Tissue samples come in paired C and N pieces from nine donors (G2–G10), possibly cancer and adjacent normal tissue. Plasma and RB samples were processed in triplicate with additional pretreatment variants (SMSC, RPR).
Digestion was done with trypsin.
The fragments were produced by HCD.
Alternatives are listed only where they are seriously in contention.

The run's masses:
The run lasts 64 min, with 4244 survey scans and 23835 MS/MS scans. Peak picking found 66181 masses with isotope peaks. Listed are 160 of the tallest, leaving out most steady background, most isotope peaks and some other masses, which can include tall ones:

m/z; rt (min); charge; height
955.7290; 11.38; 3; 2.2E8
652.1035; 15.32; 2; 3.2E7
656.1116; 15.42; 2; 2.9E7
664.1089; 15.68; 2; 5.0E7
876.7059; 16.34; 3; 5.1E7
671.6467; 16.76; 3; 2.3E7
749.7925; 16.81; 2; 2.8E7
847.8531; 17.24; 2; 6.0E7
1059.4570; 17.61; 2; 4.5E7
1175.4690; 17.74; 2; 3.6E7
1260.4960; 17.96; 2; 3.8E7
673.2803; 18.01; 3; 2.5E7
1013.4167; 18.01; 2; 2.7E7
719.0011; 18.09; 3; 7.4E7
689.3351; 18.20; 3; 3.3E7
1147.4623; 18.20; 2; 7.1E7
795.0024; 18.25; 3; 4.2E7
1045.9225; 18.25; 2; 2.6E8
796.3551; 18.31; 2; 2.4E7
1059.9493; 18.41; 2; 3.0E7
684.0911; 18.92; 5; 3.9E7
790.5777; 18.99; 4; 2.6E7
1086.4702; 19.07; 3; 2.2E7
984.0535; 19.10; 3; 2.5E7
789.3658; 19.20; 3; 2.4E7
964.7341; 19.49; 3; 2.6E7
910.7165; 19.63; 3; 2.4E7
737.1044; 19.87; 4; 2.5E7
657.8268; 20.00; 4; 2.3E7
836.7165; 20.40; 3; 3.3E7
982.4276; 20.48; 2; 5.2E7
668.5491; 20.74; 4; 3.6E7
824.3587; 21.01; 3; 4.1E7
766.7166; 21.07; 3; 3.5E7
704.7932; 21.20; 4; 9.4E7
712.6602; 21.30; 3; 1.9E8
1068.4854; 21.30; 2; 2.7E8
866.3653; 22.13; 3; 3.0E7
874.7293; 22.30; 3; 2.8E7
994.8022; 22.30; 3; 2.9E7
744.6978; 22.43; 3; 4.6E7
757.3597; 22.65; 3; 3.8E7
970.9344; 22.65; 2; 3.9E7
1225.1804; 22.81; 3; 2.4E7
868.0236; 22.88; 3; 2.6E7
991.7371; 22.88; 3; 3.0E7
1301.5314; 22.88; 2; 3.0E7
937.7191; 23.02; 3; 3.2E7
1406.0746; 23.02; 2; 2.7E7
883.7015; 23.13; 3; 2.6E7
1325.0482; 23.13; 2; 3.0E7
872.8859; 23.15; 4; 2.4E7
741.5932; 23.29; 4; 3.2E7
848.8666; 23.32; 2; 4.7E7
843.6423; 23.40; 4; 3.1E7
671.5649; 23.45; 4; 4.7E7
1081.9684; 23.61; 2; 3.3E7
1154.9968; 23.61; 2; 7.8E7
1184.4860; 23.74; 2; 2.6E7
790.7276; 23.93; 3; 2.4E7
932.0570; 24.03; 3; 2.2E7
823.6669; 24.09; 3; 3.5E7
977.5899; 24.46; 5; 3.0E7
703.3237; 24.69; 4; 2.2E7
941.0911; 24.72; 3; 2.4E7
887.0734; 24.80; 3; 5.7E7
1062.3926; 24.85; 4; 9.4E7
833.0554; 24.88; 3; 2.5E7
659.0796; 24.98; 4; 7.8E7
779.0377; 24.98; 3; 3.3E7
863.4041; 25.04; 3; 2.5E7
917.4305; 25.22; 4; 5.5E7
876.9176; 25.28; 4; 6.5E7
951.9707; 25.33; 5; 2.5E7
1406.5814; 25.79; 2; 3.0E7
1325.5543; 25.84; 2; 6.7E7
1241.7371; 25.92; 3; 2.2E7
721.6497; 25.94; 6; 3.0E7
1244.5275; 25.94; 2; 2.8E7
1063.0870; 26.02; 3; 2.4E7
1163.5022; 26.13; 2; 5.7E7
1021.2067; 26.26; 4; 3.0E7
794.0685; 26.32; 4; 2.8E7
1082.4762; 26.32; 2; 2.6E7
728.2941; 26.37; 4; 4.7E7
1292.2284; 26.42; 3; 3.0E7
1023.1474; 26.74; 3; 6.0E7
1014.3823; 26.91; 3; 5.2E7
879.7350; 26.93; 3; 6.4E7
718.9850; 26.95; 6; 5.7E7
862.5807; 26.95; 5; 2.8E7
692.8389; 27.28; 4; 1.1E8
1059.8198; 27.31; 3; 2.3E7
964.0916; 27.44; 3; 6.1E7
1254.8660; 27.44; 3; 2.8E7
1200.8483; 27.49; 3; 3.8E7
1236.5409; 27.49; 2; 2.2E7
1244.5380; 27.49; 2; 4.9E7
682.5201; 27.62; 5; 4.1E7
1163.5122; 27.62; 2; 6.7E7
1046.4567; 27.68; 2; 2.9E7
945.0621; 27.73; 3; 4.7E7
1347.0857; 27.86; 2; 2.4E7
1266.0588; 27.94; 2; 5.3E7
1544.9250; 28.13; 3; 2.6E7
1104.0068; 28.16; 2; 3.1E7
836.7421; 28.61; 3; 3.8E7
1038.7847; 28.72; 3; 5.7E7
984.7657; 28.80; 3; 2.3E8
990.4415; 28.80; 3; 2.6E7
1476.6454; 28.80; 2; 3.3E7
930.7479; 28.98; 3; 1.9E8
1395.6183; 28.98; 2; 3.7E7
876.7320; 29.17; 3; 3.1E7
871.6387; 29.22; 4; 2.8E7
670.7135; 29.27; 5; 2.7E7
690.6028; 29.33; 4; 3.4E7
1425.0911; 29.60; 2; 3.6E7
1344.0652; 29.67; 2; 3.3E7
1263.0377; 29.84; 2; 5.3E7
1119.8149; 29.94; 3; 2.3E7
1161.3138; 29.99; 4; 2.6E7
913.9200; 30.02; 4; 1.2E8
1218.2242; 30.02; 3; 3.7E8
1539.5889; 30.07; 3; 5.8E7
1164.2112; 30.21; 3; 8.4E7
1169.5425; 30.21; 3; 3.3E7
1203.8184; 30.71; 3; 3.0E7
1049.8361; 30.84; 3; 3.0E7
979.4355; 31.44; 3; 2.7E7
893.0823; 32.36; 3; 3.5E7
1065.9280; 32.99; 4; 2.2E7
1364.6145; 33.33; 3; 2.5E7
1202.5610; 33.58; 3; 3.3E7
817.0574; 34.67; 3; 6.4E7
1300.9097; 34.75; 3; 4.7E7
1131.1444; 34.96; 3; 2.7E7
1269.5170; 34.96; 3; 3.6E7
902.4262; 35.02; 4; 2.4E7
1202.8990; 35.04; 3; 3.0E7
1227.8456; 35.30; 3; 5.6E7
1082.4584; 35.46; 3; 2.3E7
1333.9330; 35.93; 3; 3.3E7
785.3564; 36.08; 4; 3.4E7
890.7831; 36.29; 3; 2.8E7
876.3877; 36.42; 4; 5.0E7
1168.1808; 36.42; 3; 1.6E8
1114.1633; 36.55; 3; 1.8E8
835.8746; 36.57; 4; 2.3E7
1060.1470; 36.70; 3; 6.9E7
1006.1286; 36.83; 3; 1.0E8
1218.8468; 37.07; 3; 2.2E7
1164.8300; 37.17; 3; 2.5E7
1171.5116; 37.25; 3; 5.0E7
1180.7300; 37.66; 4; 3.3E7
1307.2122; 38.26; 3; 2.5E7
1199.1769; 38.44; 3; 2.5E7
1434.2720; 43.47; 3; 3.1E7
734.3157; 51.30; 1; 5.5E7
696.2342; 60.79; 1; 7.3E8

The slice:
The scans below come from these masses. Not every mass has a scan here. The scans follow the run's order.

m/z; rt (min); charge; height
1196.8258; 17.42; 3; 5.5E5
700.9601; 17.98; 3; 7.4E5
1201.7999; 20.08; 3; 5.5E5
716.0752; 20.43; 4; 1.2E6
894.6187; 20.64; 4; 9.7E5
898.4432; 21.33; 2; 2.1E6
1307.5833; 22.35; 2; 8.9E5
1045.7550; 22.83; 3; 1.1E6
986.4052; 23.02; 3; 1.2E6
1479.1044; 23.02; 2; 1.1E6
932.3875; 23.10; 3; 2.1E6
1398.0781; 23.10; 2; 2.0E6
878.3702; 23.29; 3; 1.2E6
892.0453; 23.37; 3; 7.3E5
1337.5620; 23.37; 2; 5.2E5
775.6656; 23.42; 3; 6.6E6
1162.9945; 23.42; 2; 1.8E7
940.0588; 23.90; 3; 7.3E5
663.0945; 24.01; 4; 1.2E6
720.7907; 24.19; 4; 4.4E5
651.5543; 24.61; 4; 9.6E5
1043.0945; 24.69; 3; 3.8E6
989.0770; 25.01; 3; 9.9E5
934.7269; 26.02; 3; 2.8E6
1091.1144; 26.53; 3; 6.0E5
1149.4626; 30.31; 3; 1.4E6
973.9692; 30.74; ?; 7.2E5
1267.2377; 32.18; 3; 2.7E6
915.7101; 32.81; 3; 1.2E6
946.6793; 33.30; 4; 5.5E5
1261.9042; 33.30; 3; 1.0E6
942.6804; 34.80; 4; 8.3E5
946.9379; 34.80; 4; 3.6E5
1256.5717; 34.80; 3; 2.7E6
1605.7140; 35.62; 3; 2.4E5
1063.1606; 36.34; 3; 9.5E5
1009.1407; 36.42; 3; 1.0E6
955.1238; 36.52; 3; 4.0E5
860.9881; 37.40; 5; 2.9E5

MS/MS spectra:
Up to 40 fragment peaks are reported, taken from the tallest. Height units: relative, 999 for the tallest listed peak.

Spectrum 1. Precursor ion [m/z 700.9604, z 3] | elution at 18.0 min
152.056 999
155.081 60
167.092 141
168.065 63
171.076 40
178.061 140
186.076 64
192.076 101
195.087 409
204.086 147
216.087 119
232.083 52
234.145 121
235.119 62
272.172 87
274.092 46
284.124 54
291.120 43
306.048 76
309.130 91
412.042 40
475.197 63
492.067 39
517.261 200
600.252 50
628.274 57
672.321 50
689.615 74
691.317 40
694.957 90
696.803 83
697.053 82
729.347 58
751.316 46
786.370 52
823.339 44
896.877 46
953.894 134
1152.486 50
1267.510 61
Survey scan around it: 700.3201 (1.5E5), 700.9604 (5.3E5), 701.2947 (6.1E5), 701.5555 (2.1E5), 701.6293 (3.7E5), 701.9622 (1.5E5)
First choice: GHNFGSPHDSGTEC[Carbamidomethyl]TPGESK - 90%
Marked peaks:
234.145 → y2+
517.261 → y5+
1152.486 → y11+
1267.510 → y12+
751.316 → y14++
823.339 → y16++
896.877 → y17++
953.894 → y18++
195.087 → b2+
309.130 → b3+
600.252 → b6+
475.197 → b9++
291.120 → b3-H2O+
167.092 → a2+
694.957 → parent-H2O+++
284.124 → internal PGE

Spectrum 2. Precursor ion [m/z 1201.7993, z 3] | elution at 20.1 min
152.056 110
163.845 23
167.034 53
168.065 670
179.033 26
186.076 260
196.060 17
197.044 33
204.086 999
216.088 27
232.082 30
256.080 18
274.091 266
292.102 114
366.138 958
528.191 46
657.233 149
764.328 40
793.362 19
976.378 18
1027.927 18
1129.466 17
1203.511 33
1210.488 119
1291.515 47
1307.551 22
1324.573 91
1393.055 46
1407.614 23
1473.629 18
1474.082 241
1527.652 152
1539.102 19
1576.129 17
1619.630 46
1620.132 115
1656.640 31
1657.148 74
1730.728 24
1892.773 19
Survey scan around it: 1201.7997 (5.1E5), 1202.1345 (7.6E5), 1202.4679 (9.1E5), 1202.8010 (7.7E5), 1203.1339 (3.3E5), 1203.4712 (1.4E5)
First choice: no confident match

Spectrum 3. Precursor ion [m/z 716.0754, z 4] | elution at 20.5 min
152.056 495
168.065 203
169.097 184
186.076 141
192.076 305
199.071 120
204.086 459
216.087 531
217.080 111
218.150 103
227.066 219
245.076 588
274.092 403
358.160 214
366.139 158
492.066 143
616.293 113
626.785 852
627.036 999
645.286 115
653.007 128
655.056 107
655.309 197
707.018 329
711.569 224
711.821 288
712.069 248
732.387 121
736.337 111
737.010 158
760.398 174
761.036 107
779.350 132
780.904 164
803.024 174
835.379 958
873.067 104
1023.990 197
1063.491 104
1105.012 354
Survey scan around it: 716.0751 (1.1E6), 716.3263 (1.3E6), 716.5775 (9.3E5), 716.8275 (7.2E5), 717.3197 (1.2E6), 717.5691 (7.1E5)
First choice: EDLPAENGETKTEESPASDEAGEKEAK - 90%
Marked peaks:
218.150 → y2+
732.387 → y7+
1063.491 → y10+
616.293 → y12++
736.337 → y21+++
779.350 → y22+++
803.024 → y23+++
835.379 → y24+++
626.785 → y24++++
873.067 → y25+++
655.056 → y25++++
245.076 → b2+
358.160 → b3+
227.066 → b2-H2O+
217.080 → a2+
711.569 → parent-H2O++++
711.821 → parent-NH3++++
627.036 → y24++++ 13C
655.309 → y25++++ 13C
712.069 → parent-NH3++++ 13C

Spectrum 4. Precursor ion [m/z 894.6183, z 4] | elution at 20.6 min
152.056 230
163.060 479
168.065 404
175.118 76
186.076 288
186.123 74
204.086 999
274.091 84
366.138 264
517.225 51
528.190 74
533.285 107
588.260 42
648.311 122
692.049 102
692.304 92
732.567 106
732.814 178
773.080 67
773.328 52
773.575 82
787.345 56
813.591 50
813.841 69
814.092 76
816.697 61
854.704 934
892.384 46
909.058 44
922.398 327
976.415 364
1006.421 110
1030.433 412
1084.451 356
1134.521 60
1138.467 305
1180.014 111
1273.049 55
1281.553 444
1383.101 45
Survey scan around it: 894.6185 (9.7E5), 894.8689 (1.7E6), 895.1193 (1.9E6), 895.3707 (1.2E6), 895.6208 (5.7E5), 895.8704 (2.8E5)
First choice: DTGKDAVNC[Carbamidomethyl]TYKNEDDC[Carbamidomethyl]VVR, glycosylated (about 1216 Da of glycan, composition uncertain) - 90%
Marked peaks:
175.118 → y1+
533.285 → y4+
648.311 → y5+
892.384 → y7+
1006.421 → y8+
1134.521 → y9+
517.225 → b5+
588.260 → b6+
1084.451 → b19-NH3++
168.065 → oxonium HexNAc-2H2O
186.076 → oxonium HexNAc-H2O
204.086 → oxonium HexNAc
366.138 → oxonium HexHexNAc
528.190 → oxonium Hex2HexNAc
692.049 → Y2++++
732.567 → Y3++++
773.080 → Y4++++
813.591 → Y5++++
854.704 → Y1+++
922.398 → Y2+++
976.415 → Y3+++
1030.433 → Y4+++
1180.014 → Y0++
1281.553 → Y1++
1383.101 → Y2++
186.123 → internal GK
692.304 → Y2++++ 13C
732.814 → Y3++++ 13C
773.328 → Y4++++ 13C
773.575 → Y4++++ 13C2
813.841 → Y5++++ 13C
814.092 → Y5++++ 13C2

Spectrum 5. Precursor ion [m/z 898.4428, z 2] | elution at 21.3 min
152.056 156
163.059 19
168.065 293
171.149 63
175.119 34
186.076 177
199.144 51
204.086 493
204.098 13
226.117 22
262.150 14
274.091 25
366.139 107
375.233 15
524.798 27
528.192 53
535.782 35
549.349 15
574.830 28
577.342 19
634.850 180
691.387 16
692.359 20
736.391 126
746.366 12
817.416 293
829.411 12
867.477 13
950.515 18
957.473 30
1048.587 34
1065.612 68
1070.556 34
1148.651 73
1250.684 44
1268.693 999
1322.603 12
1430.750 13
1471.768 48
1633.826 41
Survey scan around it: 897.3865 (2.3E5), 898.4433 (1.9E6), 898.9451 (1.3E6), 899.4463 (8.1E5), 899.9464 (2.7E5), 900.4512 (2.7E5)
First choice: VVLGAHN[Glycan:HexNAc2Hex2]LSR - 90%
Marked peaks:
175.119 → y1+
262.150 → y2+
375.233 → y3+
867.477 → y8+
199.144 → b2+
577.342 → b6+
691.387 → b7+
736.391 → y7-H2O+
171.149 → a2+
549.349 → a6+
168.065 → oxonium HexNAc-2H2O
186.076 → oxonium HexNAc-H2O
204.086 → oxonium HexNAc
366.139 → oxonium HexHexNAc
528.192 → oxonium Hex2HexNAc
634.850 → Y1++
817.416 → Y3++
1065.612 → Y0+
1268.693 → Y1+
1471.768 → Y2+
1633.826 → Y3+

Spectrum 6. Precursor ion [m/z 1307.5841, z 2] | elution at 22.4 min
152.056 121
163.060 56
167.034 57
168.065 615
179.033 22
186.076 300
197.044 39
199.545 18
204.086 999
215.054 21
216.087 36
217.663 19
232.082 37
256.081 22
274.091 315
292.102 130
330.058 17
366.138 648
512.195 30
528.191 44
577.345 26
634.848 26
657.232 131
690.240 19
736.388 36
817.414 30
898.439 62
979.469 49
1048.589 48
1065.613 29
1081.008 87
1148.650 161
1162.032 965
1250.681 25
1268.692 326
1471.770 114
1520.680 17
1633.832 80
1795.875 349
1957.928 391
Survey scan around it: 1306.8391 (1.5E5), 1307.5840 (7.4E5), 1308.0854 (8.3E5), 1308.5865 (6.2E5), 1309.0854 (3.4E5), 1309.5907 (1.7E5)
First choice: not identified

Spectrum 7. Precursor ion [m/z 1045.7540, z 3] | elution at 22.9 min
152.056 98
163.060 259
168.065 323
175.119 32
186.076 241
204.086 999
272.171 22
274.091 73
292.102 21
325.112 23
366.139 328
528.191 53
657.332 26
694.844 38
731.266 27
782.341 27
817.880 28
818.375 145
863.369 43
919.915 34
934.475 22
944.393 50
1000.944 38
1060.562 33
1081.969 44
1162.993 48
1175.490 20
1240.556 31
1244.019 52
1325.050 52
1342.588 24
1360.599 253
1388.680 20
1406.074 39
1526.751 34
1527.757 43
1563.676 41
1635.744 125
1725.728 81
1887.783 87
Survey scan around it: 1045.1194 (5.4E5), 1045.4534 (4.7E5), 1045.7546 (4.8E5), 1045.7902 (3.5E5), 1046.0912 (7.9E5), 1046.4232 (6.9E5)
First choice: none found

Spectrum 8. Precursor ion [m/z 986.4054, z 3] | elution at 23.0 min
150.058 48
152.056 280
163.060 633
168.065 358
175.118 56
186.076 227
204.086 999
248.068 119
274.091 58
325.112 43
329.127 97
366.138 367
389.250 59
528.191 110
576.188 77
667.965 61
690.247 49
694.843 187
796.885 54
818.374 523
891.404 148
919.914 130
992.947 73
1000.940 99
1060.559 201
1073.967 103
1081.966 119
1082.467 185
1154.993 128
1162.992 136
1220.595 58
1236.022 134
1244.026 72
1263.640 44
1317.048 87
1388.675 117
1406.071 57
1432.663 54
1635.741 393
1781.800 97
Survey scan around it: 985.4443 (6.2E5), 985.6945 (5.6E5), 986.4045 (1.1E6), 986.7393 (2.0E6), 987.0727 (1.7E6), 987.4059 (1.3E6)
First choice: SC[Carbamidomethyl]PAC[Carbamidomethyl]PGSN[Glycan:HexNAc2Hex6Fuc1]ITIR - 90%
Marked peaks:
175.118 → y1+
389.250 → y3+
248.068 → b2+
576.188 → b5+
168.065 → oxonium HexNAc-2H2O
186.076 → oxonium HexNAc-H2O
204.086 → oxonium HexNAc
366.138 → oxonium HexHexNAc
528.191 → oxonium Hex2HexNAc
818.374 → Y1++
891.404 → Y1+Fuc++
919.914 → Y2++
992.947 → Y2+Fuc++
1000.940 → Y3++
1081.966 → Y4++
1162.992 → Y5++
1432.663 → Y0+
1635.741 → Y1+
1781.800 → Y1+Fuc+
329.127 → internal C[Carbamidomethyl]PA
1082.467 → Y4++ 13C

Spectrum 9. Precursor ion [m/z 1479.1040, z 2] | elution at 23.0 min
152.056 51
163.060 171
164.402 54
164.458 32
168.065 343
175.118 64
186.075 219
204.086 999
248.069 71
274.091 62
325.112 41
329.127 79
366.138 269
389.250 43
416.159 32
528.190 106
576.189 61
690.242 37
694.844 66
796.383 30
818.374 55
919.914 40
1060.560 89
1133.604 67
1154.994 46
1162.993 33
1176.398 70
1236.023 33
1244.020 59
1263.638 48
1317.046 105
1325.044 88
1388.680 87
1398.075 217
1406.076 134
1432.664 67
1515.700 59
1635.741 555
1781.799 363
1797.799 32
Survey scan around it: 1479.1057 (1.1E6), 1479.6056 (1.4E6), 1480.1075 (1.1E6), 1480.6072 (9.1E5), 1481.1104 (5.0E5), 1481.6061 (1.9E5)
First choice: SC[Carbamidomethyl]PAC[Carbamidomethyl]PGSNITIR, glycosylated (about 1525 Da of glycan, composition uncertain) - 90%
Marked peaks:
175.118 → y1+
389.250 → y3+
248.069 → b2+
416.159 → b4+
576.189 → b5+
168.065 → oxonium HexNAc-2H2O
186.075 → oxonium HexNAc-H2O
204.086 → oxonium HexNAc
366.138 → oxonium HexHexNAc
528.190 → oxonium Hex2HexNAc
818.374 → Y1++
919.914 → Y2++
1162.993 → Y5++
1432.664 → Y0+
1635.741 → Y1+
1781.799 → Y1+Fuc+
329.127 → internal C[Carbamidomethyl]PA

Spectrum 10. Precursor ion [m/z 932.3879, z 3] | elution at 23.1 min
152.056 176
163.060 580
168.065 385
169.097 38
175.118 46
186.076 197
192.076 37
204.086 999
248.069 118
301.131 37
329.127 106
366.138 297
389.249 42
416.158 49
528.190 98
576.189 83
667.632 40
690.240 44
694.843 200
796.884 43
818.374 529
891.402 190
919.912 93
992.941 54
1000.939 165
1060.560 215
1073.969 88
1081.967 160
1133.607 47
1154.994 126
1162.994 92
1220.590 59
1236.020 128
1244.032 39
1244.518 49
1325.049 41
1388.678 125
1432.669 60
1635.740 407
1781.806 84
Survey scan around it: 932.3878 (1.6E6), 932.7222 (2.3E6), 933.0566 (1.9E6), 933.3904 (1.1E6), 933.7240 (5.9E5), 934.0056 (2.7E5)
First choice: SC[Carbamidomethyl]PAC[Carbamidomethyl]PGSN[Glycan:HexNAc2Hex5Fuc1]ITIR - 90%
Marked peaks:
175.118 → y1+
389.249 → y3+
248.069 → b2+
416.158 → b4+
576.189 → b5+
168.065 → oxonium HexNAc-2H2O
186.076 → oxonium HexNAc-H2O
204.086 → oxonium HexNAc
366.138 → oxonium HexHexNAc
528.190 → oxonium Hex2HexNAc
667.632 → Y3+++
818.374 → Y1++
891.402 → Y1+Fuc++
919.912 → Y2++
992.941 → Y2+Fuc++
1000.939 → Y3++
1081.967 → Y4++
1162.994 → Y5++
1432.669 → Y0+
1635.740 → Y1+
1781.806 → Y1+Fuc+
169.097 → internal PA
329.127 → internal C[Carbamidomethyl]PA

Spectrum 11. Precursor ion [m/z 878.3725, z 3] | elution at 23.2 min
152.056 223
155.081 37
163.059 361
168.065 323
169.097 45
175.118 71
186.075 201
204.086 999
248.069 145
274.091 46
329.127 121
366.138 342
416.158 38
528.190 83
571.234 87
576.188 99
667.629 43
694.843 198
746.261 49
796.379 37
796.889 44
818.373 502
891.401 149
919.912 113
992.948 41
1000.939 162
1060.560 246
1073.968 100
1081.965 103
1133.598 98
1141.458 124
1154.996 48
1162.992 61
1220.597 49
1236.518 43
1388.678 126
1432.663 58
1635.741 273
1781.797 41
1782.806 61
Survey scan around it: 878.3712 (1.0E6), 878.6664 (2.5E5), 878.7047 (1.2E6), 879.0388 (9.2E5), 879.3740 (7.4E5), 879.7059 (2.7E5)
First choice: SC[Carbamidomethyl]PAC[Carbamidomethyl]PGSNITIR, glycosylated (about 1200 Da of glycan, composition uncertain) - 90%
Marked peaks:
175.118 → y1+
248.069 → b2+
416.158 → b4+
576.188 → b5+
168.065 → oxonium HexNAc-2H2O
186.075 → oxonium HexNAc-H2O
204.086 → oxonium HexNAc
366.138 → oxonium HexHexNAc
528.190 → oxonium Hex2HexNAc
667.629 → Y3+++
818.373 → Y1++
891.401 → Y1+Fuc++
919.912 → Y2++
992.948 → Y2+Fuc++
1000.939 → Y3++
1081.965 → Y4++
1162.992 → Y5++
1432.663 → Y0+
1635.741 → Y1+
1781.797 → Y1+Fuc+
155.081 → internal PG
169.097 → internal PA
329.127 → internal C[Carbamidomethyl]PA
1782.806 → Y1+Fuc+ 13C

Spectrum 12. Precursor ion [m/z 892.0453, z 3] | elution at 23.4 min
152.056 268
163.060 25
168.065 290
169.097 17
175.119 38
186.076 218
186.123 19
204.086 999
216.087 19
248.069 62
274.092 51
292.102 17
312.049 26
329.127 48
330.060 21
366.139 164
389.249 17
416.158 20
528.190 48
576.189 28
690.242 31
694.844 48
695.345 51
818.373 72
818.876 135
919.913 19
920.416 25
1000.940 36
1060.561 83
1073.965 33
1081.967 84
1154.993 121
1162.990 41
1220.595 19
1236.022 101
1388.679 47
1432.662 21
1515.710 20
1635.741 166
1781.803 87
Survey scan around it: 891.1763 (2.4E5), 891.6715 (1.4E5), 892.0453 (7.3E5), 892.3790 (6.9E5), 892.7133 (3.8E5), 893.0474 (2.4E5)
First choice: SC[Carbamidomethyl]PAC[Carbamidomethyl]PGSNITIR plus an N-glycan near 1241 Da; its composition is open - 90%
Marked peaks:
175.119 → y1+
389.249 → y3+
248.069 → b2+
416.158 → b4+
576.189 → b5+
186.123 → y3-H2O++
168.065 → oxonium HexNAc-2H2O
186.076 → oxonium HexNAc-H2O
204.086 → oxonium HexNAc
366.139 → oxonium HexHexNAc
528.190 → oxonium Hex2HexNAc
818.373 → Y1++
919.913 → Y2++
1000.940 → Y3++
1081.967 → Y4++
1162.990 → Y5++
1432.662 → Y0+
1635.741 → Y1+
1781.803 → Y1+Fuc+
169.097 → internal PA
329.127 → internal C[Carbamidomethyl]PA
818.876 → Y1++ 13C
920.416 → Y2++ 13C

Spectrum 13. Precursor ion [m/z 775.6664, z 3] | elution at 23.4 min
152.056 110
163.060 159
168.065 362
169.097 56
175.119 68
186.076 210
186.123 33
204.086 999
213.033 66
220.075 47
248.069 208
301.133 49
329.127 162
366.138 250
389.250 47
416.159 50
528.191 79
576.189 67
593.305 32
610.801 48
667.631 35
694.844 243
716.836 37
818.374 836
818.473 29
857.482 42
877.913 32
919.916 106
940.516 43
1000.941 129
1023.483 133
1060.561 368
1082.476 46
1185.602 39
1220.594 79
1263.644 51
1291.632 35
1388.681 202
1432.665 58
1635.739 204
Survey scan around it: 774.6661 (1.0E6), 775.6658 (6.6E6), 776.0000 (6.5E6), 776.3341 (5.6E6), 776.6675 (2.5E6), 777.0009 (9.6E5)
First choice: SC[Carbamidomethyl]PAC[Carbamidomethyl]PGSN[Glycan:HexNAc2Hex3]ITIR - 90%
Marked peaks:
175.119 → y1+
389.250 → y3+
857.482 → y8+
1185.602 → y11+
593.305 → y11++
248.069 → b2+
416.159 → b4+
576.189 → b5+
186.123 → y3-H2O++
220.075 → a2+
168.065 → oxonium HexNAc-2H2O
186.076 → oxonium HexNAc-H2O
204.086 → oxonium HexNAc
366.138 → oxonium HexHexNAc
528.191 → oxonium Hex2HexNAc
667.631 → Y3+++
716.836 → Y0++
818.374 → Y1++
919.916 → Y2++
1000.941 → Y3++
1432.665 → Y0+
1635.739 → Y1+
169.097 → internal PA
329.127 → internal C[Carbamidomethyl]PA

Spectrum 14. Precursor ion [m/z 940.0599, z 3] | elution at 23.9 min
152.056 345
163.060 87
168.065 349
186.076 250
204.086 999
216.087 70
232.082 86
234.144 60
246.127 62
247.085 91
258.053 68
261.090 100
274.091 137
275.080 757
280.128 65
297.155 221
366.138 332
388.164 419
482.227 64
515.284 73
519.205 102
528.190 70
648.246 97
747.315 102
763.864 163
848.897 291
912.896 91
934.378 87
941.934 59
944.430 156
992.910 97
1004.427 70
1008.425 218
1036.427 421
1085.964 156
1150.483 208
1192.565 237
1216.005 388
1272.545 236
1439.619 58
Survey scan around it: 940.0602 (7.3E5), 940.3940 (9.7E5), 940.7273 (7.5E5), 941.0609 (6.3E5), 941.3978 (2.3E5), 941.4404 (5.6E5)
First choice: NC[Carbamidomethyl]IMEVSC[Carbamidomethyl]GQAESSEKPNAEDM[Oxidation]TSK - 85%
Marked peaks:
234.144 → y2+
482.227 → y4+
1008.425 → y9+
1439.619 → y13+
912.896 → y17++
992.910 → y18++
1036.427 → y19++
1085.964 → y20++
1150.483 → y21++
1216.005 → y22++
1272.545 → y23++
275.080 → b2+
388.164 → b3+
519.205 → b4+
648.246 → b5+
747.315 → b6+
944.430 → y9-CH4SO+
1004.427 → y19-CH4SO++
258.053 → b2-NH3+
247.085 → a2+
934.378 → parent-NH3+++
261.090 → internal ME

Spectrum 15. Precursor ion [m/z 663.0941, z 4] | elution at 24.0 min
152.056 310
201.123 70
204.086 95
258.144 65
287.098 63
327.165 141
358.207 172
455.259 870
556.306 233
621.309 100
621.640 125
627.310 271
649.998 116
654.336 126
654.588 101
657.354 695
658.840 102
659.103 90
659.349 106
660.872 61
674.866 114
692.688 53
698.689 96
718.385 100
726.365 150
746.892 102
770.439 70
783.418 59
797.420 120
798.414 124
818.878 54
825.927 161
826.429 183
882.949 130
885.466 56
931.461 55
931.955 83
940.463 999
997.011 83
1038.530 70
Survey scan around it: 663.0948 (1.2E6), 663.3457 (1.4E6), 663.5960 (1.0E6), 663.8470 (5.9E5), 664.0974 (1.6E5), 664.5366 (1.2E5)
First choice: SGIARPEEGRPVVSGTGNDITTPPNK - 90%
Marked peaks:
358.207 → y3+
455.259 → y4+
556.306 → y5+
657.354 → y6+
770.439 → y7+
885.466 → y8+
258.144 → b3+
674.866 → b13++
718.385 → b14++
746.892 → b15++
797.420 → b16++
825.927 → b17++
882.949 → b18++
940.463 → b19++
627.310 → b19+++
997.011 → b20++
698.689 → b21+++
931.461 → b19-H2O++
931.955 → b19-NH3++
658.840 → parent-NH3++++
287.098 → internal GND
826.429 → b17++ 13C

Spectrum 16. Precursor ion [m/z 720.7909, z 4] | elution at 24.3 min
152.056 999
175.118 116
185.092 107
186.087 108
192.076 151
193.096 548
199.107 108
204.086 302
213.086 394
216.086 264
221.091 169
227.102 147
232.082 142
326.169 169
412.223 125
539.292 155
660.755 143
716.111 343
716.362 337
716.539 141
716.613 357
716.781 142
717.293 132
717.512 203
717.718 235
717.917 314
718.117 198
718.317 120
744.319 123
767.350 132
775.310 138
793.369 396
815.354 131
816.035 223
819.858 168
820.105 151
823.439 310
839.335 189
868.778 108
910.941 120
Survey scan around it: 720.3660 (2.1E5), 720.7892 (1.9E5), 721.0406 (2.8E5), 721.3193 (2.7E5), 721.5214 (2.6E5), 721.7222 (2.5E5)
First choice: GYEQSEHNVC[Carbamidomethyl]QDIDEC[Carbamidomethyl]TAGTHNC[Carbamidomethyl]R - 90%
Marked peaks:
175.118 → y1+
744.319 → y6+
815.354 → y7+
660.755 → y11++
717.293 → y12++
221.091 → b2+
193.096 → a2+

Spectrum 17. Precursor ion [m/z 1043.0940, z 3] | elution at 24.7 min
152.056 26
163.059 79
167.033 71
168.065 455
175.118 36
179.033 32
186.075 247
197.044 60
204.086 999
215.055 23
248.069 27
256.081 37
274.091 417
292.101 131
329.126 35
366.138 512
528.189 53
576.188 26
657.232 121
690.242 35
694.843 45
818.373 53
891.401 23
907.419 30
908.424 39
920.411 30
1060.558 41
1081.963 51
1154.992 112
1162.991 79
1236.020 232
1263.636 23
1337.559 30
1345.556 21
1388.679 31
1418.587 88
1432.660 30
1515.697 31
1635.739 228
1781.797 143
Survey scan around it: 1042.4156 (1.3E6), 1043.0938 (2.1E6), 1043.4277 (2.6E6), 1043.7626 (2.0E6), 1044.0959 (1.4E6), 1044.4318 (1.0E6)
First choice: SC[Carbamidomethyl]PAC[Carbamidomethyl]PGSN[Glycan:HexNAc3Hex4Fuc1NeuAc1]ITIR - 90%
Marked peaks:
175.118 → y1+
248.069 → b2+
576.188 → b5+
168.065 → oxonium HexNAc-2H2O
186.075 → oxonium HexNAc-H2O
204.086 → oxonium HexNAc
274.091 → oxonium NeuAc-H2O
292.101 → oxonium NeuAc
366.138 → oxonium HexHexNAc
528.189 → oxonium Hex2HexNAc
657.232 → oxonium HexHexNAcNeuAc
818.373 → Y1++
891.401 → Y1+Fuc++
1081.963 → Y4++
1162.991 → Y5++
1432.660 → Y0+
1635.739 → Y1+
1781.797 → Y1+Fuc+
329.126 → internal C[Carbamidomethyl]PA

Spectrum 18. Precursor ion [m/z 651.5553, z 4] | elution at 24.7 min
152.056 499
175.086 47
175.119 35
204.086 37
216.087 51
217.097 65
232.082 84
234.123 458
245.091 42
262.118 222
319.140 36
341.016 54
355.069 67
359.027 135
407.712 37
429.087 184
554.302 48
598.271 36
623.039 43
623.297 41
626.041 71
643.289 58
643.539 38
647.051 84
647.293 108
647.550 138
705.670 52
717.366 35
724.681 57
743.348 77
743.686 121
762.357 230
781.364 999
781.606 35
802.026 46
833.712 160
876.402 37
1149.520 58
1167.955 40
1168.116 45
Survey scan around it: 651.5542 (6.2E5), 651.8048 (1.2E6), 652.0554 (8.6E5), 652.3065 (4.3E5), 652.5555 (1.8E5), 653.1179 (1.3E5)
First choice: no peptide assigned

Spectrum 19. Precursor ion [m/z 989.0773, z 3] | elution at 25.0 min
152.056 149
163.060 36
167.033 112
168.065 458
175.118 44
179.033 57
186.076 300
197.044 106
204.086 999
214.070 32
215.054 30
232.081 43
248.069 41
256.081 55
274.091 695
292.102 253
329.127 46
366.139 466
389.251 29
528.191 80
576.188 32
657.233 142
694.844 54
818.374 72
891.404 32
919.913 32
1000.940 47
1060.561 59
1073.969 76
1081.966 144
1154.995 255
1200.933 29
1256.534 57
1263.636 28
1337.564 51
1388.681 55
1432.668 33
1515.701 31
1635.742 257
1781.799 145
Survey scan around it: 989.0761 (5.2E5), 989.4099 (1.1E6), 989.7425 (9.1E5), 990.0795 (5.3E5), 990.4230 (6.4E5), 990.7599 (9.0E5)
First choice: SC[Carbamidomethyl]PAC[Carbamidomethyl]PGSN[Glycan:HexNAc3Hex3Fuc1NeuAc1]ITIR - 90%
Marked peaks:
175.118 → y1+
389.251 → y3+
248.069 → b2+
576.188 → b5+
168.065 → oxonium HexNAc-2H2O
186.076 → oxonium HexNAc-H2O
204.086 → oxonium HexNAc
274.091 → oxonium NeuAc-H2O
292.102 → oxonium NeuAc
366.139 → oxonium HexHexNAc
528.191 → oxonium Hex2HexNAc
657.233 → oxonium HexHexNAcNeuAc
818.374 → Y1++
891.404 → Y1+Fuc++
919.913 → Y2++
1000.940 → Y3++
1081.966 → Y4++
1432.668 → Y0+
1635.742 → Y1+
1781.799 → Y1+Fuc+
329.127 → internal C[Carbamidomethyl]PA

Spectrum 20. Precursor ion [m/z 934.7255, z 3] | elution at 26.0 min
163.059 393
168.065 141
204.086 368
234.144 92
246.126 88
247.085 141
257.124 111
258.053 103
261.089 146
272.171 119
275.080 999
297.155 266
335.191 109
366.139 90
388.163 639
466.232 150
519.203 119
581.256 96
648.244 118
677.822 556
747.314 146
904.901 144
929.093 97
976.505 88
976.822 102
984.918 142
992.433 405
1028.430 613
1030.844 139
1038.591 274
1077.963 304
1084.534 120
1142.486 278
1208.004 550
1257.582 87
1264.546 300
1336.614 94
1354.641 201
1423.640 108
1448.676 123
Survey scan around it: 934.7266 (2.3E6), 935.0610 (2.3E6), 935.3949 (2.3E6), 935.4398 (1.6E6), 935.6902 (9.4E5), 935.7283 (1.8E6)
Relative to scan 14, the neutral mass is about 16.00 Da lighter. Recurring here: that scan's b2+, b3+, b4+, b5+, b6+ and y2+. Shifted by that mass, divided by the ion's charge: that scan's y4+ to 466.232, y9+ to 992.433, y13+ to 1423.640, y17++ to 904.901, y18++ to 984.918.
First choice: NC[Carbamidomethyl]IMEVSC[Carbamidomethyl]GQAESSEKPNAEDMTSK - 99%
Marked peaks:
234.144 → y2+
335.191 → y3+
466.232 → y4+
581.256 → y5+
992.433 → y9+
1423.640 → y13+
904.901 → y17++
984.918 → y18++
1028.430 → y19++
1077.963 → y20++
1142.486 → y21++
1208.004 → y22++
1264.546 → y23++
275.080 → b2+
388.163 → b3+
519.203 → b4+
648.244 → b5+
747.314 → b6+
258.053 → b2-NH3+
247.085 → a2+
257.124 → internal GQA
261.089 → internal ME

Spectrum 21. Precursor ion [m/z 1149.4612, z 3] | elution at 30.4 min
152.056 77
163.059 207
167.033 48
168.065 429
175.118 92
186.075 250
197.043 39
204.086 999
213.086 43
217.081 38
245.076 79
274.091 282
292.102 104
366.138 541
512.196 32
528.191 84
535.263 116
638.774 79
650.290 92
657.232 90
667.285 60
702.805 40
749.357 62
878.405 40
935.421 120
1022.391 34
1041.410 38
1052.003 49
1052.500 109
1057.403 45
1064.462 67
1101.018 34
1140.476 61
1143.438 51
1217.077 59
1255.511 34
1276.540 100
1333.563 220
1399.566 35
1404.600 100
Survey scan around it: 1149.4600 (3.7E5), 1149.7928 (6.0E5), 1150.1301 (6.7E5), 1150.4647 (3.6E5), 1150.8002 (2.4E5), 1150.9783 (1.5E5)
First choice: DEYDENKFVDEEDGGDGQAGPDEGEVDSC[Carbamidomethyl]LR - 90%
Marked peaks:
175.118 → y1+
535.263 → y4+
650.290 → y5+
749.357 → y6+
878.405 → y7+
935.421 → y8+
1064.462 → y9+
1276.540 → y11+
638.774 → y11++
1333.563 → y12+
667.285 → y12++
1404.600 → y13+
702.805 → y13++
245.076 → b2+
1041.410 → b8+
1140.476 → b9+
1255.511 → b10+
1057.403 → b19++
217.081 → a2+
528.191 → internal PDEGE

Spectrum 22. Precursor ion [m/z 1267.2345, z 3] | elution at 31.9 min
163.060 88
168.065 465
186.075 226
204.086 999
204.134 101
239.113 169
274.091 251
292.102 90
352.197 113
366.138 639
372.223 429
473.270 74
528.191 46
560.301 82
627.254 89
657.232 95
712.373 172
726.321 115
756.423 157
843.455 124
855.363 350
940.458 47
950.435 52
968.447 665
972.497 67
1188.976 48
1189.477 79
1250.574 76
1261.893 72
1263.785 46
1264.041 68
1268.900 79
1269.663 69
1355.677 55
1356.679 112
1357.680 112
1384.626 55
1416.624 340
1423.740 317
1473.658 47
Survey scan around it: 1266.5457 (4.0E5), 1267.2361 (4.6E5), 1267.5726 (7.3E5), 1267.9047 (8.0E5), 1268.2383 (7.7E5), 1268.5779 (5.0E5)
First choice: THLC[Carbamidomethyl]DVEIPGQGPM[Oxidation]C[Carbamidomethyl]ESNSTM[Oxidation]PGPSLESPVSTPAGK - 90%
Marked peaks:
204.134 → y2+
372.223 → y4+
473.270 → y5+
560.301 → y6+
756.423 → y8+
843.455 → y9+
972.497 → y10+
1269.663 → y13+
1423.740 → y15+
712.373 → y15++
1416.624 → y28++
239.113 → b2+
352.197 → b3+
627.254 → b5+
726.321 → b6+
855.363 → b7+
968.447 → b8+
1250.574 → b11+
1188.976 → b21++
1384.626 → y28-CH4SO++
950.435 → b8-H2O+
940.458 → a8+
1189.477 → b21++ 13C

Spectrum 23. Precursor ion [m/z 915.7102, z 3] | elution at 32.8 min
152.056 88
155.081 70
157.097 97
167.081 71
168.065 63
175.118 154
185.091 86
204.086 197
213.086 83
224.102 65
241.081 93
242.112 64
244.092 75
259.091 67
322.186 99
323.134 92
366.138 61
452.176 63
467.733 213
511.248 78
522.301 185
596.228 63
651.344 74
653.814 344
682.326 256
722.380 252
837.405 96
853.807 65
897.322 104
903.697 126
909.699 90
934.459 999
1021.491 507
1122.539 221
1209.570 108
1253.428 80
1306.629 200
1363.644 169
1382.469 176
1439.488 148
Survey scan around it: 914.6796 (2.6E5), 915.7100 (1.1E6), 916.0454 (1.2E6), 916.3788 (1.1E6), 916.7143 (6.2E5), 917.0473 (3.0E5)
First choice: QPNEGSS[Phospho]SQEEEGPSTSPDAESLFR - 45% or QPNEGSSS[Phospho]QEEEGPSTSPDAESLFR - 45%
The site of the modification is ambiguous.
Marked peaks (top candidate):
175.118 → y1+
322.186 → y2+
522.301 → y4+
651.344 → y5+
722.380 → y6+
837.405 → y7+
934.459 → y8+
467.733 → y8++
1021.491 → y9+
511.248 → y9++
1122.539 → y10+
1209.570 → y11+
1306.629 → y12+
653.814 → y12++
1363.644 → y13+
682.326 → y13++
1253.428 → b11+
1382.469 → b12+
1439.488 → b13+
323.134 → b3-NH3+
452.176 → b4-NH3+
596.228 → b6-NH3+
909.699 → parent-H2O+++
155.081 → internal GP
157.097 → internal PS-CO
167.081 → internal PS-H2O
185.091 → internal PS
213.086 → internal PD
224.102 → internal GPS-H2O
241.081 → internal EE-H2O
242.112 → internal GPS
244.092 → internal NE
259.091 → internal EE

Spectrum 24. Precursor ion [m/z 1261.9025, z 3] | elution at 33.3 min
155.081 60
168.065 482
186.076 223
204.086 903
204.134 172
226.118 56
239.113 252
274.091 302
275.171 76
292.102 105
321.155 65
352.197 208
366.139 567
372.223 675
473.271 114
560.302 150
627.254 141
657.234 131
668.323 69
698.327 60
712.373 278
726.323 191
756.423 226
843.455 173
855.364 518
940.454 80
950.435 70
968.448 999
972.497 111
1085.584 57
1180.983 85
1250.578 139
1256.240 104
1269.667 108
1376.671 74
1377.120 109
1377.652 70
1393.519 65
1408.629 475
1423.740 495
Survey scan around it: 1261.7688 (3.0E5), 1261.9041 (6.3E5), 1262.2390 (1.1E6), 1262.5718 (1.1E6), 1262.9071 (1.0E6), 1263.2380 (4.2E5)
Compared with scan 22, the neutral mass is about 16.00 Da lighter. Recurring here: scan 22's y5+, y6+, y8+, y9+, y10+, y13+, y15+ and y15++. Shifted by that mass, divided by the ion's charge: that scan's b21++ to 1180.983, y28++ to 1408.629.
First choice: THLC[Carbamidomethyl]DVEIPGQGPM[Oxidation]C[Carbamidomethyl]ESNSTMPGPSLESPVSTPAGK - 50% or THLC[Carbamidomethyl]DVEIPGQGPMC[Carbamidomethyl]ESNSTM[Oxidation]PGPSLESPVSTPAGK - 45%
The site of the modification is ambiguous.
Marked peaks (top candidate):
204.134 → y2+
275.171 → y3+
372.223 → y4+
473.271 → y5+
560.302 → y6+
756.423 → y8+
843.455 → y9+
972.497 → y10+
1085.584 → y11+
1269.667 → y13+
1423.740 → y15+
712.373 → y15++
1408.629 → y28++
239.113 → b2+
352.197 → b3+
627.254 → b5+
726.323 → b6+
855.364 → b7+
968.448 → b8+
1250.578 → b11+
1180.983 → b21++
950.435 → b8-H2O+
698.327 → a6+
940.454 → a8+
155.081 → internal PG
226.118 → internal PAG

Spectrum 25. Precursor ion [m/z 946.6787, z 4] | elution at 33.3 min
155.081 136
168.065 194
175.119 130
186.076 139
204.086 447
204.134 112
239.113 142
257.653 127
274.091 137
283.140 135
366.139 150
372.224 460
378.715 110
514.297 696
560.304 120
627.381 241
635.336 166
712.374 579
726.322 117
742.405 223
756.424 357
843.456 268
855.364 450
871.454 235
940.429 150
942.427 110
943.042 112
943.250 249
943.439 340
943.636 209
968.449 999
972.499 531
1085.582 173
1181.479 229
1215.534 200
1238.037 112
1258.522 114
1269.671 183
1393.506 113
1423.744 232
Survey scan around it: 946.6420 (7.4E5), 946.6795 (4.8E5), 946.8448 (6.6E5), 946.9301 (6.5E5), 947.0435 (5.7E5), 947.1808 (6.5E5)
Relative to scan 22, the neutral mass is about 16.00 Da lighter. Recurring here: that scan's y4+, y6+, y8+, y9+, y10+, y13+, y15+ and y15++.
First choice: THLC[Carbamidomethyl]DVEIPGQGPM[Oxidation]C[Carbamidomethyl]ESNSTMPGPSLESPVSTPAGK - 50% or THLC[Carbamidomethyl]DVEIPGQGPMC[Carbamidomethyl]ESNSTM[Oxidation]PGPSLESPVSTPAGK - 35%
The site of the modification is ambiguous.
Marked peaks (top candidate):
204.134 → y2+
372.224 → y4+
560.304 → y6+
756.424 → y8+
378.715 → y8++
843.456 → y9+
972.499 → y10+
1085.582 → y11+
1269.671 → y13+
635.336 → y13++
1423.744 → y15+
712.374 → y15++
239.113 → b2+
726.322 → b6+
855.364 → b7+
968.449 → b8+
942.427 → parent-NH3++++
155.081 → internal PG
283.140 → internal PGQ

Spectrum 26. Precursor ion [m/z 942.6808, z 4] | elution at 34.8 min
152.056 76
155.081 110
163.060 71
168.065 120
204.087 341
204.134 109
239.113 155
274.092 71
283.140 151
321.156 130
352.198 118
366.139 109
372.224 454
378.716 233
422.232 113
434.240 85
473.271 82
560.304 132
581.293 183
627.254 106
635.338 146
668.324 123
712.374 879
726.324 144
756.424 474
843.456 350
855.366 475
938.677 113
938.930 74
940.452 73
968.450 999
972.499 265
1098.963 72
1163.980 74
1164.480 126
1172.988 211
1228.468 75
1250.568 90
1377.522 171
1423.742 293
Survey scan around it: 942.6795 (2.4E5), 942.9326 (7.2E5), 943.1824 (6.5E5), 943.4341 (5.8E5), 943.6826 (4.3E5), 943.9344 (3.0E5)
Against scan 22, this peptide measures about 31.99 Da lighter. Recurring here: scan 22's y4+, y5+, y6+, y8+, y9+, y10+, y15+ and y15++. Shifted by that mass, divided by the ion's charge: that scan's b21++ to 1172.988.
First choice: THLC[Carbamidomethyl]DVEIPGQGPMC[Carbamidomethyl]ESNSTMPGPSLESPVSTPAGK - 90%
Marked peaks:
204.134 → y2+
372.224 → y4+
473.271 → y5+
560.304 → y6+
756.424 → y8+
378.716 → y8++
843.456 → y9+
422.232 → y9++
972.499 → y10+
635.338 → y13++
1423.742 → y15+
712.374 → y15++
239.113 → b2+
352.198 → b3+
627.254 → b5+
726.324 → b6+
855.366 → b7+
968.450 → b8+
1172.988 → b21++
1098.963 → b20-NH3++
1163.980 → b21-H2O++
1164.480 → b21-NH3++
940.452 → a8+
155.081 → internal PG
283.140 → internal PGQ
581.293 → internal PGPSLE

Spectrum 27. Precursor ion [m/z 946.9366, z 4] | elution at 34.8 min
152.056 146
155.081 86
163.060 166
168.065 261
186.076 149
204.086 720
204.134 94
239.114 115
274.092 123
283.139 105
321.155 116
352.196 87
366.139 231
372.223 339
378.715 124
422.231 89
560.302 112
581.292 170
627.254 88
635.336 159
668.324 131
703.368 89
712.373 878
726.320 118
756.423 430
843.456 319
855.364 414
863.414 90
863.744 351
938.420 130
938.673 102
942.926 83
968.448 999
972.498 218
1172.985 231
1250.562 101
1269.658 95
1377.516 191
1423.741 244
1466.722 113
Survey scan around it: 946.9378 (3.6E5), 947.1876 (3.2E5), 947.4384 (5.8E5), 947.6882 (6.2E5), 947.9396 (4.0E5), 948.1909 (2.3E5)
First choice: THLC[Carbamidomethyl]DVEIP[Oxidation]GQGPMC[Carbamidomethyl]ESNSTMPGPSLESPVSTPAGK via the M+1 peak - 45% or THLC[Carbamidomethyl]DVEIPGQGPM[Oxidation]C[Carbamidomethyl]ESNSTMPGPSLESPVSTPAGK via the M+1 peak - 20% or THLC[Carbamidomethyl]DVEIPGQGPMC[Carbamidomethyl]ESNSTM[Oxidation]PGPSLESPVSTPAGK via the M+1 peak - 15% or THLC[Carbamidomethyl]DVEIPGQGP[Oxidation]MC[Carbamidomethyl]ESNSTMPGPSLESPVSTPAGK via the M+1 peak - 10%
The site of the modification is ambiguous.
Marked peaks (top candidate):
204.134 → y2+
372.223 → y4+
560.302 → y6+
756.423 → y8+
378.715 → y8++
843.456 → y9+
422.231 → y9++
972.498 → y10+
1269.658 → y13+
635.336 → y13++
1423.741 → y15+
712.373 → y15++
239.114 → b2+
352.196 → b3+
627.254 → b5+
726.320 → b6+
855.364 → b7+
968.448 → b8+
703.368 → y15-H2O++
863.414 → y18-NH3++
1250.562 → y25-H2O++
155.081 → internal GP
283.139 → internal QGP
581.292 → internal PGPSLE

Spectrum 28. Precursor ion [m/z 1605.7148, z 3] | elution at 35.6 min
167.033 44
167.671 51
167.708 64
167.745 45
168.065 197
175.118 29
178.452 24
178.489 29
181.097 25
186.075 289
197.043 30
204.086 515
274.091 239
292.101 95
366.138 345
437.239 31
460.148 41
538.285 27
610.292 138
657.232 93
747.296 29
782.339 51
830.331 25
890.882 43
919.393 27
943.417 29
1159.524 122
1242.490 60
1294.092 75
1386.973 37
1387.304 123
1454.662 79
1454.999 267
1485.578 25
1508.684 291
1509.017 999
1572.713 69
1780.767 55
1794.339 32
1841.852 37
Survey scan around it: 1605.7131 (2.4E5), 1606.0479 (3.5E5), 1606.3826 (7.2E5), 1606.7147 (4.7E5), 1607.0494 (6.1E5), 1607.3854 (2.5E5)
First choice: no peptide assigned

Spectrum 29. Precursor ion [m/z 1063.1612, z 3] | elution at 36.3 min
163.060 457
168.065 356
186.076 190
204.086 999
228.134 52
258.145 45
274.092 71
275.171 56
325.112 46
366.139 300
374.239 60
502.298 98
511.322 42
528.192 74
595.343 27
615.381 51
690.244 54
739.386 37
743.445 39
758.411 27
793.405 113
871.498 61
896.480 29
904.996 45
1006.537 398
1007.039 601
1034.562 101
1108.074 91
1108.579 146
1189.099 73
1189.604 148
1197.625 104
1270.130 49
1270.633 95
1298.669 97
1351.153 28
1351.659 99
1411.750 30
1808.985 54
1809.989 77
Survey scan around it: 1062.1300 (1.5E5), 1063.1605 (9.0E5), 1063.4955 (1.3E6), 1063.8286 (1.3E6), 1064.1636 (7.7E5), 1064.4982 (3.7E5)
First choice: GLLNLTYYQQIQVQK, glycosylated (about 1378 Da of glycan, composition uncertain) - 90%
Marked peaks:
275.171 → y2+
374.239 → y3+
502.298 → y4+
615.381 → y5+
743.445 → y6+
871.498 → y7+
1034.562 → y8+
1197.625 → y9+
1298.669 → y10+
1411.750 → y11+
511.322 → b5+
258.145 → y2-NH3+
595.343 → b6-NH3+
758.411 → b7-NH3+
168.065 → oxonium HexNAc-2H2O
186.076 → oxonium HexNAc-H2O
204.086 → oxonium HexNAc
366.139 → oxonium HexHexNAc
528.192 → oxonium Hex2HexNAc
904.996 → Y0++
1006.537 → Y1++
1108.074 → Y2++
1189.099 → Y3++
1270.130 → Y4++
1351.153 → Y5++
1808.985 → Y0+
228.134 → internal LN
1007.039 → Y1++ 13C
1108.579 → Y2++ 13C
1189.604 → Y3++ 13C
1270.633 → Y4++ 13C
1809.989 → Y0+ 13C

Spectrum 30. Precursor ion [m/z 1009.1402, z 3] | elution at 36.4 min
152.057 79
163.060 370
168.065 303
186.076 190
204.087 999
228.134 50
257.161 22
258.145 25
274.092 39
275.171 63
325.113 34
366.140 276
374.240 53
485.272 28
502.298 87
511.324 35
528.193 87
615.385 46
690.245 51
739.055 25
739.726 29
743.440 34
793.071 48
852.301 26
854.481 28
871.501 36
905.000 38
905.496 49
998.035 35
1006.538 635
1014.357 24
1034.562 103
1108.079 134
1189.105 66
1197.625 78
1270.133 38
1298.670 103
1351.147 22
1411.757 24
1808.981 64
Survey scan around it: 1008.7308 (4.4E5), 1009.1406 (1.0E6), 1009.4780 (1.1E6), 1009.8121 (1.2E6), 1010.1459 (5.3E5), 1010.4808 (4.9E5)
First choice: GLLNLTYYQQIQVQK plus an N-glycan near 1216 Da; its composition is open - 90%
Marked peaks:
275.171 → y2+
374.240 → y3+
502.298 → y4+
615.385 → y5+
743.440 → y6+
871.501 → y7+
1034.562 → y8+
1197.625 → y9+
1298.670 → y10+
1411.757 → y11+
511.324 → b5+
257.161 → y2-H2O+
258.145 → y2-NH3+
485.272 → y4-NH3+
168.065 → oxonium HexNAc-2H2O
186.076 → oxonium HexNAc-H2O
204.087 → oxonium HexNAc
366.140 → oxonium HexHexNAc
528.193 → oxonium Hex2HexNAc
739.055 → Y2+++
793.071 → Y3+++
905.000 → Y0++
1006.538 → Y1++
1108.079 → Y2++
1189.105 → Y3++
1270.133 → Y4++
1351.147 → Y5++
1808.981 → Y0+
228.134 → internal LN
905.496 → Y0++ 13C

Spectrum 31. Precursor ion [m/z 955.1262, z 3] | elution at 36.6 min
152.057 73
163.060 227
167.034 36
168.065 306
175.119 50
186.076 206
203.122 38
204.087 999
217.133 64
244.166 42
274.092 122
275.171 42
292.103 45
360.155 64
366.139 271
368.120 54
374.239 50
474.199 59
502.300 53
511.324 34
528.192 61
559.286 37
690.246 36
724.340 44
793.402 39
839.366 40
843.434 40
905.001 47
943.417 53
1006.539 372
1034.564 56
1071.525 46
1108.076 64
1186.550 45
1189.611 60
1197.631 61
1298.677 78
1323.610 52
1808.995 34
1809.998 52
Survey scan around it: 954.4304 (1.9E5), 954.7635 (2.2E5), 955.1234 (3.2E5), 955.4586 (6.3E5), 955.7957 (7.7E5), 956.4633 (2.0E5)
First choice: GLLNLTYYQQIQVQK plus an N-glycan near 1054 Da; its composition is open - 90%
Marked peaks:
275.171 → y2+
374.239 → y3+
502.300 → y4+
1034.564 → y8+
1197.631 → y9+
1298.677 → y10+
511.324 → b5+
168.065 → oxonium HexNAc-2H2O
186.076 → oxonium HexNAc-H2O
204.087 → oxonium HexNAc
366.139 → oxonium HexHexNAc
528.192 → oxonium Hex2HexNAc
905.001 → Y0++
1006.539 → Y1++
1108.076 → Y2++
1808.995 → Y0+
1809.998 → Y0+ 13C

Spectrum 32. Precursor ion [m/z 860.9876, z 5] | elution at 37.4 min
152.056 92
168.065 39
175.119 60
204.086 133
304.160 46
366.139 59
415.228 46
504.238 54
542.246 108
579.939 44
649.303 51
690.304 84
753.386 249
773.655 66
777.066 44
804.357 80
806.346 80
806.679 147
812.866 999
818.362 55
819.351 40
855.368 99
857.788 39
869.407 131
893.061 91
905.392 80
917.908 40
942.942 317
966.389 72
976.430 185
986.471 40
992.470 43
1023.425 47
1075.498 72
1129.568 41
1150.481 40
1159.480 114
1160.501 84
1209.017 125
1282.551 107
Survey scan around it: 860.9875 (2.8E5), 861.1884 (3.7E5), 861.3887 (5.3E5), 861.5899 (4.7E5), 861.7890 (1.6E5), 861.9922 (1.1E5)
First choice: AVS[Phospho]PPHLDGPPS[Phospho]PRS[Phospho]PVIGSEVFLPNSNHVASGAGEAEER - 65%
Marked peaks:
175.119 → y1+
304.160 → y2+
504.238 → y4+
690.304 → y6+
818.362 → y8+
905.392 → y9+
976.430 → y10+
1075.498 → y11+
812.866 → y16++
542.246 → y16+++
869.407 → y17++
579.939 → y17+++
942.942 → y18++
992.470 → y19++
966.389 → b17++
1159.480 → b21++
1209.017 → b22++
806.346 → b22+++
1282.551 → b23++
855.368 → b23+++
893.061 → b24+++
804.357 → y16-NH3++
819.351 → b15-H3PO4++
1150.481 → b21-H2O++
649.303 → internal PNSNHV
806.679 → b22+++ 13C

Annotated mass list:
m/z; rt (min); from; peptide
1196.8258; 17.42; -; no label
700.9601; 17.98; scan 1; GHNFGSPHDSGTEC[Carbamidomethyl]TPGESK
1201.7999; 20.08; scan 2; no label
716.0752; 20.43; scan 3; EDLPAENGETKTEESPASDEAGEKEAK
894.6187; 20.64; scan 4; DTGKDAVNC[Carbamidomethyl]TYKNEDDC[Carbamidomethyl]VVR carrying about 1216 Da of N-glycan of unsettled composition
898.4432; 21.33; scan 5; VVLGAHN[Glycan:HexNAc2Hex2]LSR
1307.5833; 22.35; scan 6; no label
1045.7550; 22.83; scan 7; no label
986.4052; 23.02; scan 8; SC[Carbamidomethyl]PAC[Carbamidomethyl]PGSN[Glycan:HexNAc2Hex6Fuc1]ITIR
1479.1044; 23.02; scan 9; SC[Carbamidomethyl]PAC[Carbamidomethyl]PGSNITIR with an N-glycan of about 1525 Da, composition not settled
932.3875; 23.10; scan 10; SC[Carbamidomethyl]PAC[Carbamidomethyl]PGSN[Glycan:HexNAc2Hex5Fuc1]ITIR
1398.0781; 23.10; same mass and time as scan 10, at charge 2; SC[Carbamidomethyl]PAC[Carbamidomethyl]PGSN[Glycan:HexNAc2Hex5Fuc1]ITIR
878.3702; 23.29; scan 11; SC[Carbamidomethyl]PAC[Carbamidomethyl]PGSNITIR, glycosylated (about 1200 Da of glycan, composition uncertain)
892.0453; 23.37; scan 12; SC[Carbamidomethyl]PAC[Carbamidomethyl]PGSNITIR with an N-glycan of about 1241 Da, composition not settled
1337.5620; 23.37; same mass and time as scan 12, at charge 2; SC[Carbamidomethyl]PAC[Carbamidomethyl]PGSNITIR carrying about 1241 Da of N-glycan of unsettled composition
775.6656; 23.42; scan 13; SC[Carbamidomethyl]PAC[Carbamidomethyl]PGSN[Glycan:HexNAc2Hex3]ITIR
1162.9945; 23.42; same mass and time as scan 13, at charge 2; SC[Carbamidomethyl]PAC[Carbamidomethyl]PGSN[Glycan:HexNAc2Hex3]ITIR
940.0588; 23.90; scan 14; NC[Carbamidomethyl]IMEVSC[Carbamidomethyl]GQAESSEKPNAEDM[Oxidation]TSK
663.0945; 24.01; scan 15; SGIARPEEGRPVVSGTGNDITTPPNK
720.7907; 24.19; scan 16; GYEQSEHNVC[Carbamidomethyl]QDIDEC[Carbamidomethyl]TAGTHNC[Carbamidomethyl]R
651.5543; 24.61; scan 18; no label
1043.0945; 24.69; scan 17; SC[Carbamidomethyl]PAC[Carbamidomethyl]PGSN[Glycan:HexNAc3Hex4Fuc1NeuAc1]ITIR
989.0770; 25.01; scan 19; SC[Carbamidomethyl]PAC[Carbamidomethyl]PGSN[Glycan:HexNAc3Hex3Fuc1NeuAc1]ITIR
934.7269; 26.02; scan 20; NC[Carbamidomethyl]IMEVSC[Carbamidomethyl]GQAESSEKPNAEDMTSK
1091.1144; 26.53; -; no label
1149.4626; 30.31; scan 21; DEYDENKFVDEEDGGDGQAGPDEGEVDSC[Carbamidomethyl]LR
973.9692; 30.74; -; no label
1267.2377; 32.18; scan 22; THLC[Carbamidomethyl]DVEIPGQGPM[Oxidation]C[Carbamidomethyl]ESNSTM[Oxidation]PGPSLESPVSTPAGK
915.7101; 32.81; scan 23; QPNEGSS[Phospho]SQEEEGPSTSPDAESLFR (site uncertain)
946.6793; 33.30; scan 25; THLC[Carbamidomethyl]DVEIPGQGPM[Oxidation]C[Carbamidomethyl]ESNSTMPGPSLESPVSTPAGK (site uncertain)
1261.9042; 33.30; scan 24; THLC[Carbamidomethyl]DVEIPGQGPM[Oxidation]C[Carbamidomethyl]ESNSTMPGPSLESPVSTPAGK (site uncertain)
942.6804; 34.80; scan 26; THLC[Carbamidomethyl]DVEIPGQGPMC[Carbamidomethyl]ESNSTMPGPSLESPVSTPAGK
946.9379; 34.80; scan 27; THLC[Carbamidomethyl]DVEIP[Oxidation]GQGPMC[Carbamidomethyl]ESNSTMPGPSLESPVSTPAGK via the M+1 peak (site uncertain)
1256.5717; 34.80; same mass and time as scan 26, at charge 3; THLC[Carbamidomethyl]DVEIPGQGPMC[Carbamidomethyl]ESNSTMPGPSLESPVSTPAGK
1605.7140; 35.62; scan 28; no label
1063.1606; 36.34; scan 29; GLLNLTYYQQIQVQK plus an N-glycan near 1378 Da; its composition is open
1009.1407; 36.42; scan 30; GLLNLTYYQQIQVQK plus an N-glycan near 1216 Da; its composition is open
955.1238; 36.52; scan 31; GLLNLTYYQQIQVQK carrying about 1054 Da of N-glycan of unsettled composition
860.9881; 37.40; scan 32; AVS[Phospho]PPHLDGPPS[Phospho]PRS[Phospho]PVIGSEVFLPNSNHVASGAGEAEER (uncertain)